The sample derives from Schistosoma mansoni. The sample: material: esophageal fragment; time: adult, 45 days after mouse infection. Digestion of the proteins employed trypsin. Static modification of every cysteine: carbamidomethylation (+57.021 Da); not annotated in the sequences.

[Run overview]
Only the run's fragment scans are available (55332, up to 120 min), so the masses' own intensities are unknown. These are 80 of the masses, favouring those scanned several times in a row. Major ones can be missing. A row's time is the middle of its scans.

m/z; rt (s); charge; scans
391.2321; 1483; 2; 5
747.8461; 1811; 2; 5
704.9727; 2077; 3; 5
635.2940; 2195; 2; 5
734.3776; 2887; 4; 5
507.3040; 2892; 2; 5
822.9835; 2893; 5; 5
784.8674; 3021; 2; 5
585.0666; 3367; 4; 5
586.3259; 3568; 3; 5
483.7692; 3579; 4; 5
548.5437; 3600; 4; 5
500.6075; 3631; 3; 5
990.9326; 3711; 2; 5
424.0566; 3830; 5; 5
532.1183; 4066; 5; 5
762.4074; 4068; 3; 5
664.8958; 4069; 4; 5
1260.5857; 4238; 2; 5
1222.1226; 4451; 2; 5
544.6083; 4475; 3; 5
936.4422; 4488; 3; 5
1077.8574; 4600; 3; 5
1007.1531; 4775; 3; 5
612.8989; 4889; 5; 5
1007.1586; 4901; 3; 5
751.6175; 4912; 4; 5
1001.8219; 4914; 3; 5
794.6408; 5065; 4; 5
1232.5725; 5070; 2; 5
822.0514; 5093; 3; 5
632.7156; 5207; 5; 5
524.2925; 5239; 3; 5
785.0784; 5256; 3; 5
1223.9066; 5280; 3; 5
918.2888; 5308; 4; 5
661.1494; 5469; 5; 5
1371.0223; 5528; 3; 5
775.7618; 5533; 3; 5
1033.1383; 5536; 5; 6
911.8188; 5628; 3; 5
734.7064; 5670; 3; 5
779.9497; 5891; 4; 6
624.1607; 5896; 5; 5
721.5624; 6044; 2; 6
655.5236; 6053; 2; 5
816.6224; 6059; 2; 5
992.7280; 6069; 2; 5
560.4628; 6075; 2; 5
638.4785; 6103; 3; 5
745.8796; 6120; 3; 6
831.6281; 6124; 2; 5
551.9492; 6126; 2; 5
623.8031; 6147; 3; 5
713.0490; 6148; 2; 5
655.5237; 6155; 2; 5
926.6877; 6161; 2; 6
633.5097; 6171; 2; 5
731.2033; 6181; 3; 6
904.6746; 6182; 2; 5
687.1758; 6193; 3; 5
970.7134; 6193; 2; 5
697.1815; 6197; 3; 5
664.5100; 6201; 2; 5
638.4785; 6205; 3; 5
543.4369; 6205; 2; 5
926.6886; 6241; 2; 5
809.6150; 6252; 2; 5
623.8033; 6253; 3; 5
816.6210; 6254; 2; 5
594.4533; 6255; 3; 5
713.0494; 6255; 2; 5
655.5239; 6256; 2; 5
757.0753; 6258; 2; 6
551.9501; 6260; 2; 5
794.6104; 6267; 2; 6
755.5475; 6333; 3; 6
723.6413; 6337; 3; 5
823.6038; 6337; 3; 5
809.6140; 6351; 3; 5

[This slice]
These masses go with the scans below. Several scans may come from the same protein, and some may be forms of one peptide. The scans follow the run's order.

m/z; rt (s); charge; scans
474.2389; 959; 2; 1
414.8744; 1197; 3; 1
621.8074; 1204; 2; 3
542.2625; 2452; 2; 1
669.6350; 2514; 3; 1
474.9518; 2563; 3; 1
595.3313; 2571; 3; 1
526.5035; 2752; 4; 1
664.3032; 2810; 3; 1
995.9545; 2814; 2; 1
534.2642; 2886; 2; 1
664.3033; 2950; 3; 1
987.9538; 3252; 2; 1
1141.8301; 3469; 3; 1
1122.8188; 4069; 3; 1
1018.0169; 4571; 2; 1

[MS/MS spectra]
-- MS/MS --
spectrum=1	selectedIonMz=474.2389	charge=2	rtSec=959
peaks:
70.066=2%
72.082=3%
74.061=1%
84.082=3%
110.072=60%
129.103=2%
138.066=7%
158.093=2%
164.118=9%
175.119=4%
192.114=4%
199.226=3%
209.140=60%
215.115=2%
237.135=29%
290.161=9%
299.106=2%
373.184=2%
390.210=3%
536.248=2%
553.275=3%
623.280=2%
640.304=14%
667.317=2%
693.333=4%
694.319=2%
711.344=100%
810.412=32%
Candidates:
* HVASYGTGR - very high
Source protein: Calcium-transporting ATPase (A0A5K4EN06)
Assignments: 72.08 (imm V); 74.06 (imm T); 110.07 (imm H); 158.09 (y1-NH3); 175.12 (y1); 209.14 (a2); 215.12 (y2-NH3); 237.14 (b2); 290.16 (b3-H2O); 373.18 (y4-NH3); 390.21 (y4); 536.25 (y5-NH3); 553.28 (y5); 623.28 (y6-NH3); 640.30 (y6); 693.33 (y7-H2O); 694.32 (y7-NH3); 711.34 (y7); 810.41 (y8)

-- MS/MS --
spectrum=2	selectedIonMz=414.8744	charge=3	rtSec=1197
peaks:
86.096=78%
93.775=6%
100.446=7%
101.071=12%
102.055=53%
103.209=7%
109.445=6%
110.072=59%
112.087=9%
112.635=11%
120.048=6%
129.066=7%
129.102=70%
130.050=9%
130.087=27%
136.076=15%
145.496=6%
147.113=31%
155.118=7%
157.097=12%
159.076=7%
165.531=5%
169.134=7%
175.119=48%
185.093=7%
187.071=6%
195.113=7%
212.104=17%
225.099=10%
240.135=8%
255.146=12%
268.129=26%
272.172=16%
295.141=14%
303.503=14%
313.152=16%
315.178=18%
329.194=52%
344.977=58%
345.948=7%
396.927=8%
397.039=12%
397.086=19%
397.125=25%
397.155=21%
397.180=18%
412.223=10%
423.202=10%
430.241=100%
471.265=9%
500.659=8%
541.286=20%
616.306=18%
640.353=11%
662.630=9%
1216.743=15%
Candidates:
* VPNTAGSGETGPR - very high
Source protein: Calcium-transporting ATPase (A0A5K4EN06)
Assignments: 102.06 (imm E); 112.09 (imm R-NH3); 169.13 (a2); 175.12 (y1); 255.15 (y2-NH3); 272.17 (y2); 295.14 (internal PNT-H2O); 313.15 (internal PNT); 329.19 (y3); 412.22 (b4); 430.24 (y4); 616.31 (y6)

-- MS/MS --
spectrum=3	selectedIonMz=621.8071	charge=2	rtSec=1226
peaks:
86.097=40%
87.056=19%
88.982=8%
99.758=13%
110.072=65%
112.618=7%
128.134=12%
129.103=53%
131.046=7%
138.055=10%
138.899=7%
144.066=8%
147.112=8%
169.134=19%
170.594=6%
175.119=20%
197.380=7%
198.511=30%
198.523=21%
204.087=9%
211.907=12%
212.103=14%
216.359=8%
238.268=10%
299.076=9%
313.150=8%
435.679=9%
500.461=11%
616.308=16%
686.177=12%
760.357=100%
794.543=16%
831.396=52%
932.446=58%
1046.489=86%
Candidates:
* VPNTAGSGETGPR - very high
Source protein: Calcium-transporting ATPase (A0A5K4EN06)
Assignments: 87.06 (imm N); 169.13 (a2); 175.12 (y1); 212.10 (internal PN); 313.15 (internal PNT); 616.31 (y6); 760.36 (y8); 831.40 (y9); 932.45 (y10); 1046.49 (y11)

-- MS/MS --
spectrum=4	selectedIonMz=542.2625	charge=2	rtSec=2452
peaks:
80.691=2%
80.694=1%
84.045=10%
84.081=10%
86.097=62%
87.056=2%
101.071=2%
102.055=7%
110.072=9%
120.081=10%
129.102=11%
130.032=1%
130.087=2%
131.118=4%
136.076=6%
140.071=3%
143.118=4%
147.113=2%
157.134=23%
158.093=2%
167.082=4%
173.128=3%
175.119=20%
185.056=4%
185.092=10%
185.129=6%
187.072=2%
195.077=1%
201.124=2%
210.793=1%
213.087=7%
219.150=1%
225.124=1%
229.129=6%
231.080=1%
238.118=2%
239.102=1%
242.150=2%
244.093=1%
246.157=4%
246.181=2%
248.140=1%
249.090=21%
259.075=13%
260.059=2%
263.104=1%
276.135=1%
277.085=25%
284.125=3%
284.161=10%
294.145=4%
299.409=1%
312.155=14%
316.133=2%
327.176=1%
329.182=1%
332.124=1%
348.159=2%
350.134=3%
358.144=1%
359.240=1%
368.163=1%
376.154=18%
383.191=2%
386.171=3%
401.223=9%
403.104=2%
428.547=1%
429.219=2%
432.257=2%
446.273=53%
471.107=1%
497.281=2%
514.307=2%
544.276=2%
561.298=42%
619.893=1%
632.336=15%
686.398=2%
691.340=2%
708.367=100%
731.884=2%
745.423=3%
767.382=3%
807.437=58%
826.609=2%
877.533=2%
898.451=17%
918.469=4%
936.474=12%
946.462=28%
Candidates:
* M(+15.99)EVFDSIAR - very high
Source protein: Calcium-transporting ATPase (A0A5K4EN06)
Assignments: 84.05 (imm E-H2O); 86.10 (imm L/I); 102.06 (imm E); 120.08 (imm F); 157.13 (internal IA-CO); 158.09 (y1-NH3); 173.13 (internal SI-CO); 175.12 (y1); 185.13 (internal IA); 201.12 (internal SI); 213.09 (b2-CH4SO); 229.13 (y2-NH3); 246.16 (y2); 249.09 (a2); 259.08 (b2-H2O); 263.10 (internal FD); 277.09 (b2); 312.16 (b3-CH4SO); 332.12 (internal FDS-H2O); 348.16 (a3); 350.13 (internal FDS); 358.14 (b3-H2O); 359.24 (y3); 376.15 (b3); 446.27 (y4); 544.28 (y5-NH3); 561.30 (y5); 691.34 (y6-NH3); 708.37 (y6); 807.44 (y7); 918.47 (y8-H2O); 936.47 (y8)

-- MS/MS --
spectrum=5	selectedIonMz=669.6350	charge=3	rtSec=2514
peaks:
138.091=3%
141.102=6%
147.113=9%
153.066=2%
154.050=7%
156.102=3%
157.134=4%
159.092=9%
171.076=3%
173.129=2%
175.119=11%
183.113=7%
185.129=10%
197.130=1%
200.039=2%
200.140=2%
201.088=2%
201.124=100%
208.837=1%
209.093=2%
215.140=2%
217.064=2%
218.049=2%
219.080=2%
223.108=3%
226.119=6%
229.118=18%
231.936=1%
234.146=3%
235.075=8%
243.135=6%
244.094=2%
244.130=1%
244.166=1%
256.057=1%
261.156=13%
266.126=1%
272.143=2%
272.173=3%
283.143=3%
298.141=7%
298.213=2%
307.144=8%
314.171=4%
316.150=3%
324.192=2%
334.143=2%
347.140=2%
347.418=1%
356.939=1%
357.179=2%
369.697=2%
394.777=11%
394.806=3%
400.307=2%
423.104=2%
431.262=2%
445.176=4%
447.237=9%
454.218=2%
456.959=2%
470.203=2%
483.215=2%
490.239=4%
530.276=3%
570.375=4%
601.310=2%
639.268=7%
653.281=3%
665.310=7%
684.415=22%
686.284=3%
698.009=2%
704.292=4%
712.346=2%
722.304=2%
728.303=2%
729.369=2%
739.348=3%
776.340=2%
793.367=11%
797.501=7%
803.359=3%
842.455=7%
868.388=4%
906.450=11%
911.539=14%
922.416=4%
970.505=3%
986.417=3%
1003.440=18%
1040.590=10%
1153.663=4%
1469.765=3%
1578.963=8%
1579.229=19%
Candidates:
* DLSM(+15.99)VCNHQIQAM(+15.99)WNK - very high
Source protein: Calcium-transporting ATPase (A0A5K4EN06)
Assignments: 147.11 (y1); 159.09 (imm W); 201.12 (a2); 229.12 (b2); 244.13 (y2-NH3); 261.16 (y2); 298.14 (b3-H2O); 316.15 (b3); 334.14 (internal SM(+15.99)V); 347.14 (internal QAM(+15.99)); 445.18 (b4-H2O); 447.24 (y3); 530.28 (y4-CH4SO); 601.31 (y5-CH4SO); 665.31 (y5); 729.37 (y6-CH4SO); 776.34 (y6-NH3); 793.37 (y6); 842.46 (y7-CH4SO); 906.45 (y7); 970.51 (y8-CH4SO)

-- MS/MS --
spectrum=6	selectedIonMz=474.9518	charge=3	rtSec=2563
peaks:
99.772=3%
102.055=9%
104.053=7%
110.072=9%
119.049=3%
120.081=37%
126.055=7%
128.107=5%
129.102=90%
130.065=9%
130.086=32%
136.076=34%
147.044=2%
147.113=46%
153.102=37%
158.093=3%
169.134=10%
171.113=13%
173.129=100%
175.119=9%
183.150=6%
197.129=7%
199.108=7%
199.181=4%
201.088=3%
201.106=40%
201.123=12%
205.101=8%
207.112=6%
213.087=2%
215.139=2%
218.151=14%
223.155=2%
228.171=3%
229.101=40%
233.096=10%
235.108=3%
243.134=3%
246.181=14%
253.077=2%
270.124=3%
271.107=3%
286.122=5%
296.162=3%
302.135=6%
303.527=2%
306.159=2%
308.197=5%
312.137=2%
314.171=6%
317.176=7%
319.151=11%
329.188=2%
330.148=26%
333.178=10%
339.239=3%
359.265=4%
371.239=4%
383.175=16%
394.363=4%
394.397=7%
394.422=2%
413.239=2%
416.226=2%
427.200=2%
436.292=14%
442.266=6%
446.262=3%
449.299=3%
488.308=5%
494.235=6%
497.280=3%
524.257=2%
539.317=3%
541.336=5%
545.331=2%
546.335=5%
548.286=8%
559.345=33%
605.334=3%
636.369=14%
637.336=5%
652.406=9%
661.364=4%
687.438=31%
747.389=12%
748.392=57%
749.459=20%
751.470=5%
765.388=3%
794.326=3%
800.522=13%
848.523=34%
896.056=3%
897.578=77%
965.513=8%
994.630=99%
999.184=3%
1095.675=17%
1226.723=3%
Candidates:
* VPMTPPLKAEIVK - very high
Source protein: Calcium-transporting ATPase (A0A5K4EN06)
Assignments: 102.06 (imm E); 104.05 (imm M); 129.10 (y1-H2O); 130.09 (y1-NH3); 147.11 (y1); 169.13 (a2); 197.13 (b2); 228.17 (y2-H2O); 246.18 (y2); 296.16 (internal TPP); 308.20 (internal PPL); 312.14 (internal PMT-H2O); 314.17 (internal AEI); 330.15 (internal PMT); 339.24 (internal PLK); 359.27 (y3); 413.24 (internal AEIV); 427.20 (internal PMTP); 436.29 (internal PPLK); 442.27 (internal LKAE); 488.31 (y4); 524.26 (internal PMTPP); 539.32 (internal PLKAE); 541.34 (y5-H2O); 559.35 (y5); 636.37 (internal PPLKAE); 637.34 (internal PMTPPL); 652.41 (internal PLKAEI); 687.44 (y6); 800.52 (y7); 897.58 (y8); 994.63 (y9); 1095.68 (y10); 1226.72 (y11)

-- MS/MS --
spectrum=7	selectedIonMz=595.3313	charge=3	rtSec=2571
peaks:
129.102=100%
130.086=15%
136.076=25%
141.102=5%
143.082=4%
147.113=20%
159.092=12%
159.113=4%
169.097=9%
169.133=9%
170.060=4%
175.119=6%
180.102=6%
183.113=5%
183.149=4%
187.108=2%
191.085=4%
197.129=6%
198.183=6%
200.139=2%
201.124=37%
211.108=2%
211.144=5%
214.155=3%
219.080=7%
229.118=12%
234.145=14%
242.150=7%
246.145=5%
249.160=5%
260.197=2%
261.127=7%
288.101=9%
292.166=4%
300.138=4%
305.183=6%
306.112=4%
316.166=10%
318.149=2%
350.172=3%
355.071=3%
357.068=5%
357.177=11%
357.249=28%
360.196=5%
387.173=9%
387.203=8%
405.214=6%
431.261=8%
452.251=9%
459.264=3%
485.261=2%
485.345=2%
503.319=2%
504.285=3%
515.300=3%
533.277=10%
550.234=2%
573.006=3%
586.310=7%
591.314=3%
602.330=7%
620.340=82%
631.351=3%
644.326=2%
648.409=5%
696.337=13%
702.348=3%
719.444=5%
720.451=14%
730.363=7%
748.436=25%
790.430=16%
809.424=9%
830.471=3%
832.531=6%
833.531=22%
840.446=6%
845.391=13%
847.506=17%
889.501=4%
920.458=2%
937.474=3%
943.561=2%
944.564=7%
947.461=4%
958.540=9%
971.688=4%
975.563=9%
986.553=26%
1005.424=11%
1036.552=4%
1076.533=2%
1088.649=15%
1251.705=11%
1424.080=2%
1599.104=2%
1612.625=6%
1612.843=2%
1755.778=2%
Candidates:
* KSMSVYLQVKPAFASK - very high
Source protein: Calcium-transporting ATPase (A0A5K4EN06)
Assignments: 129.10 (y1-H2O); 130.09 (y1-NH3); 136.08 (imm Y); 147.11 (y1); 234.15 (y2); 288.10 (internal SMS-H2O); 300.14 (internal MSV-H2O); 305.18 (y3); 306.11 (internal SMS); 316.17 (internal PAF); 318.15 (internal MSV); 350.17 (internal SVY); 387.20 (internal PAFA); 405.21 (b7 2+); 452.25 (y4); 504.29 (internal VYLQ); 533.28 (b5); 602.33 (y6-H2O); 620.34 (y6); 631.35 (b11 2+); 696.34 (b6); 748.44 (y7); 809.42 (b7); 830.47 (y8-NH3); 847.51 (y8); 920.46 (b8-NH3); 937.47 (b8); 958.54 (y9-NH3); 975.56 (y9); 1036.55 (b9); 1088.65 (y10); 1251.71 (y11)
Apparently also in the isolation window: DLQLAYKPLK [z=2] - 229.12 (b2); 260.20 (y2); 357.18 (b3); 357.25 (y3); 485.35 (y4); 648.41 (y5); 719.44 (y6); 832.53 (y7)

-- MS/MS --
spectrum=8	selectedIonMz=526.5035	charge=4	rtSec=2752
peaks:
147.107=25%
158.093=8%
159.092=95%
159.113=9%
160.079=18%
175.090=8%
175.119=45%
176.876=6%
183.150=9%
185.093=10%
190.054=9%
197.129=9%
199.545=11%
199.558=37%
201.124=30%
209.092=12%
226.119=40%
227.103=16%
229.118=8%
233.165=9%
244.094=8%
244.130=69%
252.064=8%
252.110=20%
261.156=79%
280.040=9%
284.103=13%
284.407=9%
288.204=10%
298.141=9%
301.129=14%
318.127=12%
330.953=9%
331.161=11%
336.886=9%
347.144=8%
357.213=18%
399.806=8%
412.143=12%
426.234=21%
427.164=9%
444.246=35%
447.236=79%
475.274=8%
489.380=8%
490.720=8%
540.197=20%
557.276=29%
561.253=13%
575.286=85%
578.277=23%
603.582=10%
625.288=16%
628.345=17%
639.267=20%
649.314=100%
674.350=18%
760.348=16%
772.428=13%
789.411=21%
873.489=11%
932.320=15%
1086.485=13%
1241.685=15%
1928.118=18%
Candidates:
* KDLSMVCNHQIQAMWNK - very high
Source protein: Calcium-transporting ATPase (A0A5K4EN06)
Assignments: 159.09 (imm W); 201.12 (internal LS); 226.12 (b2-H2O); 227.10 (b2-NH3); 229.12 (internal DL); 244.13 (b2); 252.11 (internal NH); 261.16 (y2); 301.13 (internal WN); 318.13 (internal MW); 357.21 (b3); 412.14 (internal CNH); 426.23 (b4-H2O); 444.25 (b4); 447.24 (y3); 540.20 (internal CNHQ); 557.28 (b5-H2O); 561.25 (y4-NH3); 575.29 (b5); 578.28 (y4); 649.31 (y5); 674.35 (b6); 760.35 (y6-NH3)

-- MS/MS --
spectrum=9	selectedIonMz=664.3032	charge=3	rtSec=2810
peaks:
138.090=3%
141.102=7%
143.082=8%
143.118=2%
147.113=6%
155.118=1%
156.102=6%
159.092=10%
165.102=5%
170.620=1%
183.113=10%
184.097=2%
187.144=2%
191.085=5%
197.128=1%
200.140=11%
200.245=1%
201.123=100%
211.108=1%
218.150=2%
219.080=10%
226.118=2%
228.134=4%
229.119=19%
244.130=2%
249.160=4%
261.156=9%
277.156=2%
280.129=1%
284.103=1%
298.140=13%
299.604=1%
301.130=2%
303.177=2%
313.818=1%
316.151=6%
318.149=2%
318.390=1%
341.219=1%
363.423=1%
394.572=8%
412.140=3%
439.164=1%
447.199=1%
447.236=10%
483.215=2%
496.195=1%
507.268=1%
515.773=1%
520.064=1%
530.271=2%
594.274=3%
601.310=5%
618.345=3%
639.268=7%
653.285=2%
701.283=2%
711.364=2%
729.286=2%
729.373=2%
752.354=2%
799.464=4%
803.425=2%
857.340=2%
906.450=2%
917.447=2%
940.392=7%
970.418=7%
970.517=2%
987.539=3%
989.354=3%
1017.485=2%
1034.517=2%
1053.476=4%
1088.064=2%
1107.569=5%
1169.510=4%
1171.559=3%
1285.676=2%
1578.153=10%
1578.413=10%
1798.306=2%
Against scan 5, the neutral mass is about 16.00 Da lighter. Shared peaks include that scan's b2, b3, y1, y2, y3 and y7.
Candidates:
* DLSMVCNHQIQAM(+15.99)WNK - very high
Source protein: Calcium-transporting ATPase (A0A5K4EN06)
Assignments: 147.11 (y1); 159.09 (imm W); 191.09 (internal SM-CO); 201.12 (a2); 211.11 (b2-H2O); 219.08 (internal SM); 229.12 (b2); 244.13 (y2-NH3); 261.16 (y2); 298.14 (b3-H2O); 301.13 (internal WN); 316.15 (b3); 318.15 (internal SMV); 412.14 (internal CNH); 447.20 (b4); 447.24 (y3); 507.27 (internal HQIQ); 530.27 (y4-CH4SO); 594.27 (y4); 601.31 (y5-CH4SO); 729.37 (y6-CH4SO); 906.45 (y7); 970.52 (y8-CH4SO); 1017.49 (y8-NH3); 1034.52 (y8); 1107.57 (y9-CH4SO); 1171.56 (y9)

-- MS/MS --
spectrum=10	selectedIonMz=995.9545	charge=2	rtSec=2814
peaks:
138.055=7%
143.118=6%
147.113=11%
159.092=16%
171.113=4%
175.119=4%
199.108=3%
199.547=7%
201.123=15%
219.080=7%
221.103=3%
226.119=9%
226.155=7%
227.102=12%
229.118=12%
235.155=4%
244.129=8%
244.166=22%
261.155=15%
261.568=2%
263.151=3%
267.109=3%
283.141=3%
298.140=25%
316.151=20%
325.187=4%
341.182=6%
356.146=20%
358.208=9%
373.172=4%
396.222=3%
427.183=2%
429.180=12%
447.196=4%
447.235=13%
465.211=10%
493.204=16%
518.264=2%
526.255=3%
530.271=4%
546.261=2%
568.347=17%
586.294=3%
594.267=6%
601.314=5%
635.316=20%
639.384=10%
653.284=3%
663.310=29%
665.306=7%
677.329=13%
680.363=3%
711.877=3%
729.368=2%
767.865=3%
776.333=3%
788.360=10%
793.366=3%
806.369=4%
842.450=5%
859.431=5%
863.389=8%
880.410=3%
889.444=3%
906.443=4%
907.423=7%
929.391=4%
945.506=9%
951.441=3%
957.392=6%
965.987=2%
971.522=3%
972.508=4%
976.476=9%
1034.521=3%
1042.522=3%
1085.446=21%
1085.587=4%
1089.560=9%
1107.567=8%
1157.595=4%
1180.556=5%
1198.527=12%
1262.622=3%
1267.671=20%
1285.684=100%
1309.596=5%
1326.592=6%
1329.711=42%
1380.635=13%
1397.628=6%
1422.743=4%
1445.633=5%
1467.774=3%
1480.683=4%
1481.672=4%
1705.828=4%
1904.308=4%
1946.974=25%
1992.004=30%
The same neutral mass as scan 9, in a different charge state and at about the same time. The peaks in common include scan 9's b3, b4, y1, y2, y3, y4, y7 and y8.
Candidates:
* DLSMVCNHQIQAM(+15.99)WNK - very high
Source protein: Calcium-transporting ATPase (A0A5K4EN06)
Assignments: 147.11 (y1); 159.09 (imm W); 201.12 (a2); 229.12 (b2); 244.13 (y2-NH3); 261.16 (y2); 298.14 (b3-H2O); 316.15 (b3); 429.18 (b4-H2O); 447.20 (b4); 447.24 (y3); 518.26 (a5); 530.27 (y4-CH4SO); 546.26 (b5); 586.29 (y9 2+); 594.27 (y4); 665.31 (y5); 729.37 (y6-CH4SO); 776.33 (y6-NH3); 793.37 (y6); 842.45 (y7-CH4SO); 906.44 (y7); 929.39 (a8); 957.39 (b8); 1034.52 (y8); 1085.45 (b9); 1107.57 (y9-CH4SO); 1198.53 (b10); 1326.59 (b11); 1397.63 (b12); 1445.63 (y11)

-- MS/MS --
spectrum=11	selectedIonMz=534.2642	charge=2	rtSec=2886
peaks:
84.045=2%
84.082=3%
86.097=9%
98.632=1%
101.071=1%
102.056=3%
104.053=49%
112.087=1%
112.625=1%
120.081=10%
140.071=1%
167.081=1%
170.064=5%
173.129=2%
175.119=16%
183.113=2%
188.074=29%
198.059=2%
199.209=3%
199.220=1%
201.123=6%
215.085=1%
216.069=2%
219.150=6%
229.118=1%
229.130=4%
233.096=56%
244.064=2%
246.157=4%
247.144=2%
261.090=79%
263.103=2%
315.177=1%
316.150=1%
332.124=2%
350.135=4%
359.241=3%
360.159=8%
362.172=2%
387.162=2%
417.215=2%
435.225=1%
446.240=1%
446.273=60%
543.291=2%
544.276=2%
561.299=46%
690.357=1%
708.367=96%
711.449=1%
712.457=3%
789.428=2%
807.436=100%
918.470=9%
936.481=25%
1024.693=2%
Compared with scan 4, the neutral mass is about 16.00 Da lighter. Shared peaks include scan 4's y1, y2, y3, y4, y5, y6, y7 and y8. Moved by the same mass: that scan's b2 to 261.09, b3 to 360.16.
Candidates:
* MEVFDSIAR - very high
Source protein: Calcium-transporting ATPase (A0A5K4EN06)
Assignments: 84.05 (imm E-H2O); 86.10 (imm L/I); 102.06 (imm E); 104.05 (imm M); 112.09 (imm R-NH3); 120.08 (imm F); 173.13 (internal SI-CO); 175.12 (y1); 183.11 (internal SI-H2O); 201.12 (internal SI); 219.15 (internal VF-CO); 229.12 (internal EV); 229.13 (y2-NH3); 233.10 (a2); 246.16 (y2); 247.14 (internal VF); 261.09 (b2); 263.10 (internal FD); 316.15 (internal DSI); 332.12 (internal FDS-H2O); 350.14 (internal FDS); 359.24 (y3); 360.16 (b3); 362.17 (internal VFD); 446.27 (y4); 543.29 (y5-H2O); 544.28 (y5-NH3); 561.30 (y5); 690.36 (y6-H2O); 708.37 (y6); 789.43 (y7-H2O); 807.44 (y7); 918.47 (y8-H2O); 936.48 (y8)

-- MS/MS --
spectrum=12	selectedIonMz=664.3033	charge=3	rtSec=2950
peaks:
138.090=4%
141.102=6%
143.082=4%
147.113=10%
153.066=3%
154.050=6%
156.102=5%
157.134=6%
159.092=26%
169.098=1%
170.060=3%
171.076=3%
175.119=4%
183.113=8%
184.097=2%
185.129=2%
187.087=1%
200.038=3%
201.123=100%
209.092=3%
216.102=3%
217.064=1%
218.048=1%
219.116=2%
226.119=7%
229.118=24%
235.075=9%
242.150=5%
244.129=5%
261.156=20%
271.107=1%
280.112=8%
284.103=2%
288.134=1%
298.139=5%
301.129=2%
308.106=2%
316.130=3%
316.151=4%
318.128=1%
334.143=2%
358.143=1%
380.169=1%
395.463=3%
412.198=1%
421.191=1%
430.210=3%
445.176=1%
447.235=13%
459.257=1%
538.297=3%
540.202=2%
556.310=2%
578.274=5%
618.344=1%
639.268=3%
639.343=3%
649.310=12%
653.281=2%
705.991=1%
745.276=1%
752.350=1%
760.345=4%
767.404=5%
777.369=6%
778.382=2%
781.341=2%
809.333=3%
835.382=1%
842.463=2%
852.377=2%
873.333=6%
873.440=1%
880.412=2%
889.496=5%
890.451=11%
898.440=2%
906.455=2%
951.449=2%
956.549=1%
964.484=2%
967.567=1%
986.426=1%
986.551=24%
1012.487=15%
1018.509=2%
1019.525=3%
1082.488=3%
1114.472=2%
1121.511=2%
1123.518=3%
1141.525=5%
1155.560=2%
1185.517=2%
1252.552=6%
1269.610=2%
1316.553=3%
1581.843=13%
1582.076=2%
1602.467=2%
The same precursor as scan 9, but 2 min later. A modification may sit on another residue here, which would move the fragments between the two sites. Recurring here: scan 9's b2, b3, y1, y2 and y3.
Candidates:
* DLSM(+15.99)VCNHQIQAMWNK - very high
Source protein: Calcium-transporting ATPase (A0A5K4EN06)
Assignments: 147.11 (y1); 159.09 (imm W); 201.12 (a2); 217.06 (internal SM(+15.99)-H2O); 229.12 (b2); 235.08 (internal SM(+15.99)); 242.15 (internal QI); 244.13 (y2-NH3); 261.16 (y2); 298.14 (b3-H2O); 301.13 (internal WN); 316.13 (internal SM(+15.99)V-H2O); 316.15 (b3); 318.13 (internal MW); 334.14 (internal SM(+15.99)V); 380.17 (internal NHQ); 430.21 (y3-NH3); 445.18 (b4-H2O); 447.24 (y3); 578.27 (y4); 649.31 (y5); 760.35 (y6-NH3); 777.37 (y6); 890.45 (y7); 1018.51 (y8); 1155.56 (y9); 1269.61 (y10)

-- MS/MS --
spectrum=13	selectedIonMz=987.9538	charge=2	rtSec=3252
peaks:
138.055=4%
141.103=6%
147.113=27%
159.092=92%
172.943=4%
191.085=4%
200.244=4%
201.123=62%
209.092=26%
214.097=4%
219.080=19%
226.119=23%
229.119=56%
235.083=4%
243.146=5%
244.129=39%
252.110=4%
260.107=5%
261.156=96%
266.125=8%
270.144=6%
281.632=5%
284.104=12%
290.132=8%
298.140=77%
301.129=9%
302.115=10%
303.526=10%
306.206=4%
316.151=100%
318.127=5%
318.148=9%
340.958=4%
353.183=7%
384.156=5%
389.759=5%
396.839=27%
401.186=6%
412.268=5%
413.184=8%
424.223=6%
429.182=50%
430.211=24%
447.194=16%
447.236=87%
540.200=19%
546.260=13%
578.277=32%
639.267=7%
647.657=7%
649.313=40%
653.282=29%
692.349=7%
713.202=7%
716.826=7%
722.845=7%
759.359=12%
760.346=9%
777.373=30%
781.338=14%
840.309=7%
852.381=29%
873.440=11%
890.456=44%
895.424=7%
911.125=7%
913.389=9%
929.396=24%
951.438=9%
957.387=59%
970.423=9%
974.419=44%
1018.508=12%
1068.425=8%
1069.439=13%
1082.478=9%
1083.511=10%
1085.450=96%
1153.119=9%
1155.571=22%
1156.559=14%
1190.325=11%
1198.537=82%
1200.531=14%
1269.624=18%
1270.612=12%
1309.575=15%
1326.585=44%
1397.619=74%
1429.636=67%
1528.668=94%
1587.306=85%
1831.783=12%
Against scan 9, the neutral mass is about 15.99 Da lighter. The peaks in common include scan 9's b2, b3, b4, y1, y2 and y3. Moved by the same mass: that scan's y4 to 578.28, y7 to 890.46, y8 to 1018.51, y9 to 1155.57.
Candidates:
* DLSMVCNHQIQAMWNK - very high
Source protein: Calcium-transporting ATPase (A0A5K4EN06)
Assignments: 147.11 (y1); 159.09 (imm W); 191.09 (internal SM-CO); 201.12 (a2); 219.08 (internal SM); 229.12 (b2); 243.15 (y2-H2O); 244.13 (y2-NH3); 252.11 (internal NH); 260.11 (internal VC); 261.16 (y2); 266.13 (internal HQ); 290.13 (internal MW-CO); 298.14 (b3-H2O); 301.13 (internal WN); 316.15 (b3); 318.13 (internal MW); 318.15 (internal SMV); 429.18 (b4-H2O); 430.21 (y3-NH3); 447.19 (b4); 447.24 (y3); 540.20 (internal CNHQ); 546.26 (b5); 578.28 (y4); 649.31 (y5); 760.35 (y6-NH3); 777.37 (y6); 890.46 (y7); 929.40 (a8); 957.39 (b8); 1018.51 (y8); 1068.43 (b9-NH3); 1085.45 (b9); 1155.57 (y9); 1198.54 (b10); 1269.62 (y10); 1309.58 (b11-NH3); 1326.59 (b11); 1397.62 (b12); 1429.64 (y11); 1528.67 (b13)

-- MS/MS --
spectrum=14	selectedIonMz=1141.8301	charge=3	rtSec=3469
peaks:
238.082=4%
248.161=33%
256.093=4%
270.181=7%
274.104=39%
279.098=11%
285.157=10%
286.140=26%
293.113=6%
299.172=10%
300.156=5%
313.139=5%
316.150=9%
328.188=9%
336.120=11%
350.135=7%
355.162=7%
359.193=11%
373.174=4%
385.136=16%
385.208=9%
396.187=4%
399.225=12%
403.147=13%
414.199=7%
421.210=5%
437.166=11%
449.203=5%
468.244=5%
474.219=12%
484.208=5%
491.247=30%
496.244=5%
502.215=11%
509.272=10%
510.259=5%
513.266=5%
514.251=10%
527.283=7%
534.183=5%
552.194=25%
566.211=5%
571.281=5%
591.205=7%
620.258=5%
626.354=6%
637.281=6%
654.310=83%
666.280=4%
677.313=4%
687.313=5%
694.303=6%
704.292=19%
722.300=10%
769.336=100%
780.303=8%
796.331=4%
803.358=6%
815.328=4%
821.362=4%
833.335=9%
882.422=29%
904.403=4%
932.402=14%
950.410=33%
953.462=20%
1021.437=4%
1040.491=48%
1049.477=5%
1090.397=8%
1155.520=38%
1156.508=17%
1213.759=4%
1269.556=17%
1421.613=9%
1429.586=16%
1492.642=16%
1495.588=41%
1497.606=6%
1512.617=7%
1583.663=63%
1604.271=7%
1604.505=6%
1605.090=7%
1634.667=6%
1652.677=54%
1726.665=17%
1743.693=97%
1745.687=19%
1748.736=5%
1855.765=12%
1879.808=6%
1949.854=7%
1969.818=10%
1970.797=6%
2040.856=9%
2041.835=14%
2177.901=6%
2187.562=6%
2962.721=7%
Candidates: not identified

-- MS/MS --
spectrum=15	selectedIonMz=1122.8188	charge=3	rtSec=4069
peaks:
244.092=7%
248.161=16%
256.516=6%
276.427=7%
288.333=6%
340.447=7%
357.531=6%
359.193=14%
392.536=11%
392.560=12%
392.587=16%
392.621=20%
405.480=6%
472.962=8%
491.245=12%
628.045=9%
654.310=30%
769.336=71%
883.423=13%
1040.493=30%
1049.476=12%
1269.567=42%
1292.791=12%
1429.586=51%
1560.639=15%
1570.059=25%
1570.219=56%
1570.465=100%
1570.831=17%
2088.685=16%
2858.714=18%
Candidates:
* VESGEYDGLVEVANICAMCNDSAIDYNETK - high
Source protein: Calcium-transporting ATPase (A0A5K4EN06)
Assignments: 244.09 (internal NE); 248.16 (y2); 359.19 (y3-H2O); 491.25 (y4); 654.31 (y5); 769.34 (y6); 1040.49 (y9); 1049.48 (b10); 1269.57 (y11); 1429.59 (y12); 1560.64 (y13)

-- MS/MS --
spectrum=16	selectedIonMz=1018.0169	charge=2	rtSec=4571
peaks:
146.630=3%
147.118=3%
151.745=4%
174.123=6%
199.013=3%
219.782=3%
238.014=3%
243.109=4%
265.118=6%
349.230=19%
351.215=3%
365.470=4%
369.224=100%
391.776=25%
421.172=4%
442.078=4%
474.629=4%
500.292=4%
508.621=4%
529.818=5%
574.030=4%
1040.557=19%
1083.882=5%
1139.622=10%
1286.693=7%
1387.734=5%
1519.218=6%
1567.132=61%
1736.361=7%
Candidates:
* YEQNLTFVGVVGMLDPPR - high
Source protein: Calcium-transporting ATPase (A0A5K4EN06)
Assignments: 243.11 (internal QN); 265.12 (a2); 351.22 (y3-H2O); 369.22 (y3); 421.17 (b3); 1040.56 (y10); 1139.62 (y11); 1286.69 (y12); 1387.73 (y13)

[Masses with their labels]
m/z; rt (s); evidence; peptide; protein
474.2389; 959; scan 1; HVASYGTGR; Calcium-transporting ATPase (A0A5K4EN06)
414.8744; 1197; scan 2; VPNTAGSGETGPR; Calcium-transporting ATPase (A0A5K4EN06)
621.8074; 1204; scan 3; VPNTAGSGETGPR; Calcium-transporting ATPase (A0A5K4EN06)
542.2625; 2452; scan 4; M(+15.99)EVFDSIAR; Calcium-transporting ATPase (A0A5K4EN06)
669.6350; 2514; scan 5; DLSM(+15.99)VCNHQIQAM(+15.99)WNK; Calcium-transporting ATPase (A0A5K4EN06)
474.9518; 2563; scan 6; VPMTPPLKAEIVK; Calcium-transporting ATPase (A0A5K4EN06)
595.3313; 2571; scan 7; KSMSVYLQVKPAFASK; Calcium-transporting ATPase (A0A5K4EN06)
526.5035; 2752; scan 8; KDLSMVCNHQIQAMWNK; Calcium-transporting ATPase (A0A5K4EN06)
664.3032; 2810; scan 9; DLSMVCNHQIQAM(+15.99)WNK; Calcium-transporting ATPase (A0A5K4EN06)
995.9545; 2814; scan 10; DLSMVCNHQIQAM(+15.99)WNK; Calcium-transporting ATPase (A0A5K4EN06)
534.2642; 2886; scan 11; MEVFDSIAR; Calcium-transporting ATPase (A0A5K4EN06)
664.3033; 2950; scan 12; DLSM(+15.99)VCNHQIQAMWNK; Calcium-transporting ATPase (A0A5K4EN06)
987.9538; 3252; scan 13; DLSMVCNHQIQAMWNK; Calcium-transporting ATPase (A0A5K4EN06)
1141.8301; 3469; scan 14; not assigned; -
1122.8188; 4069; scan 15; VESGEYDGLVEVANICAMCNDSAIDYNETK; Calcium-transporting ATPase (A0A5K4EN06)
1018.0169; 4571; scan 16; YEQNLTFVGVVGMLDPPR; Calcium-transporting ATPase (A0A5K4EN06)

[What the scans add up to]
- Scans 1, 2, 3, 4, 5, 6, 7, 8, 9, 10, 11, 12, 13, 15 and 16: 9 peptides of Calcium-transporting ATPase (A0A5K4EN06). These scans cover residues 402-431, 465-481, 492-520, 544-565 and 596-622 of its 1060 residues.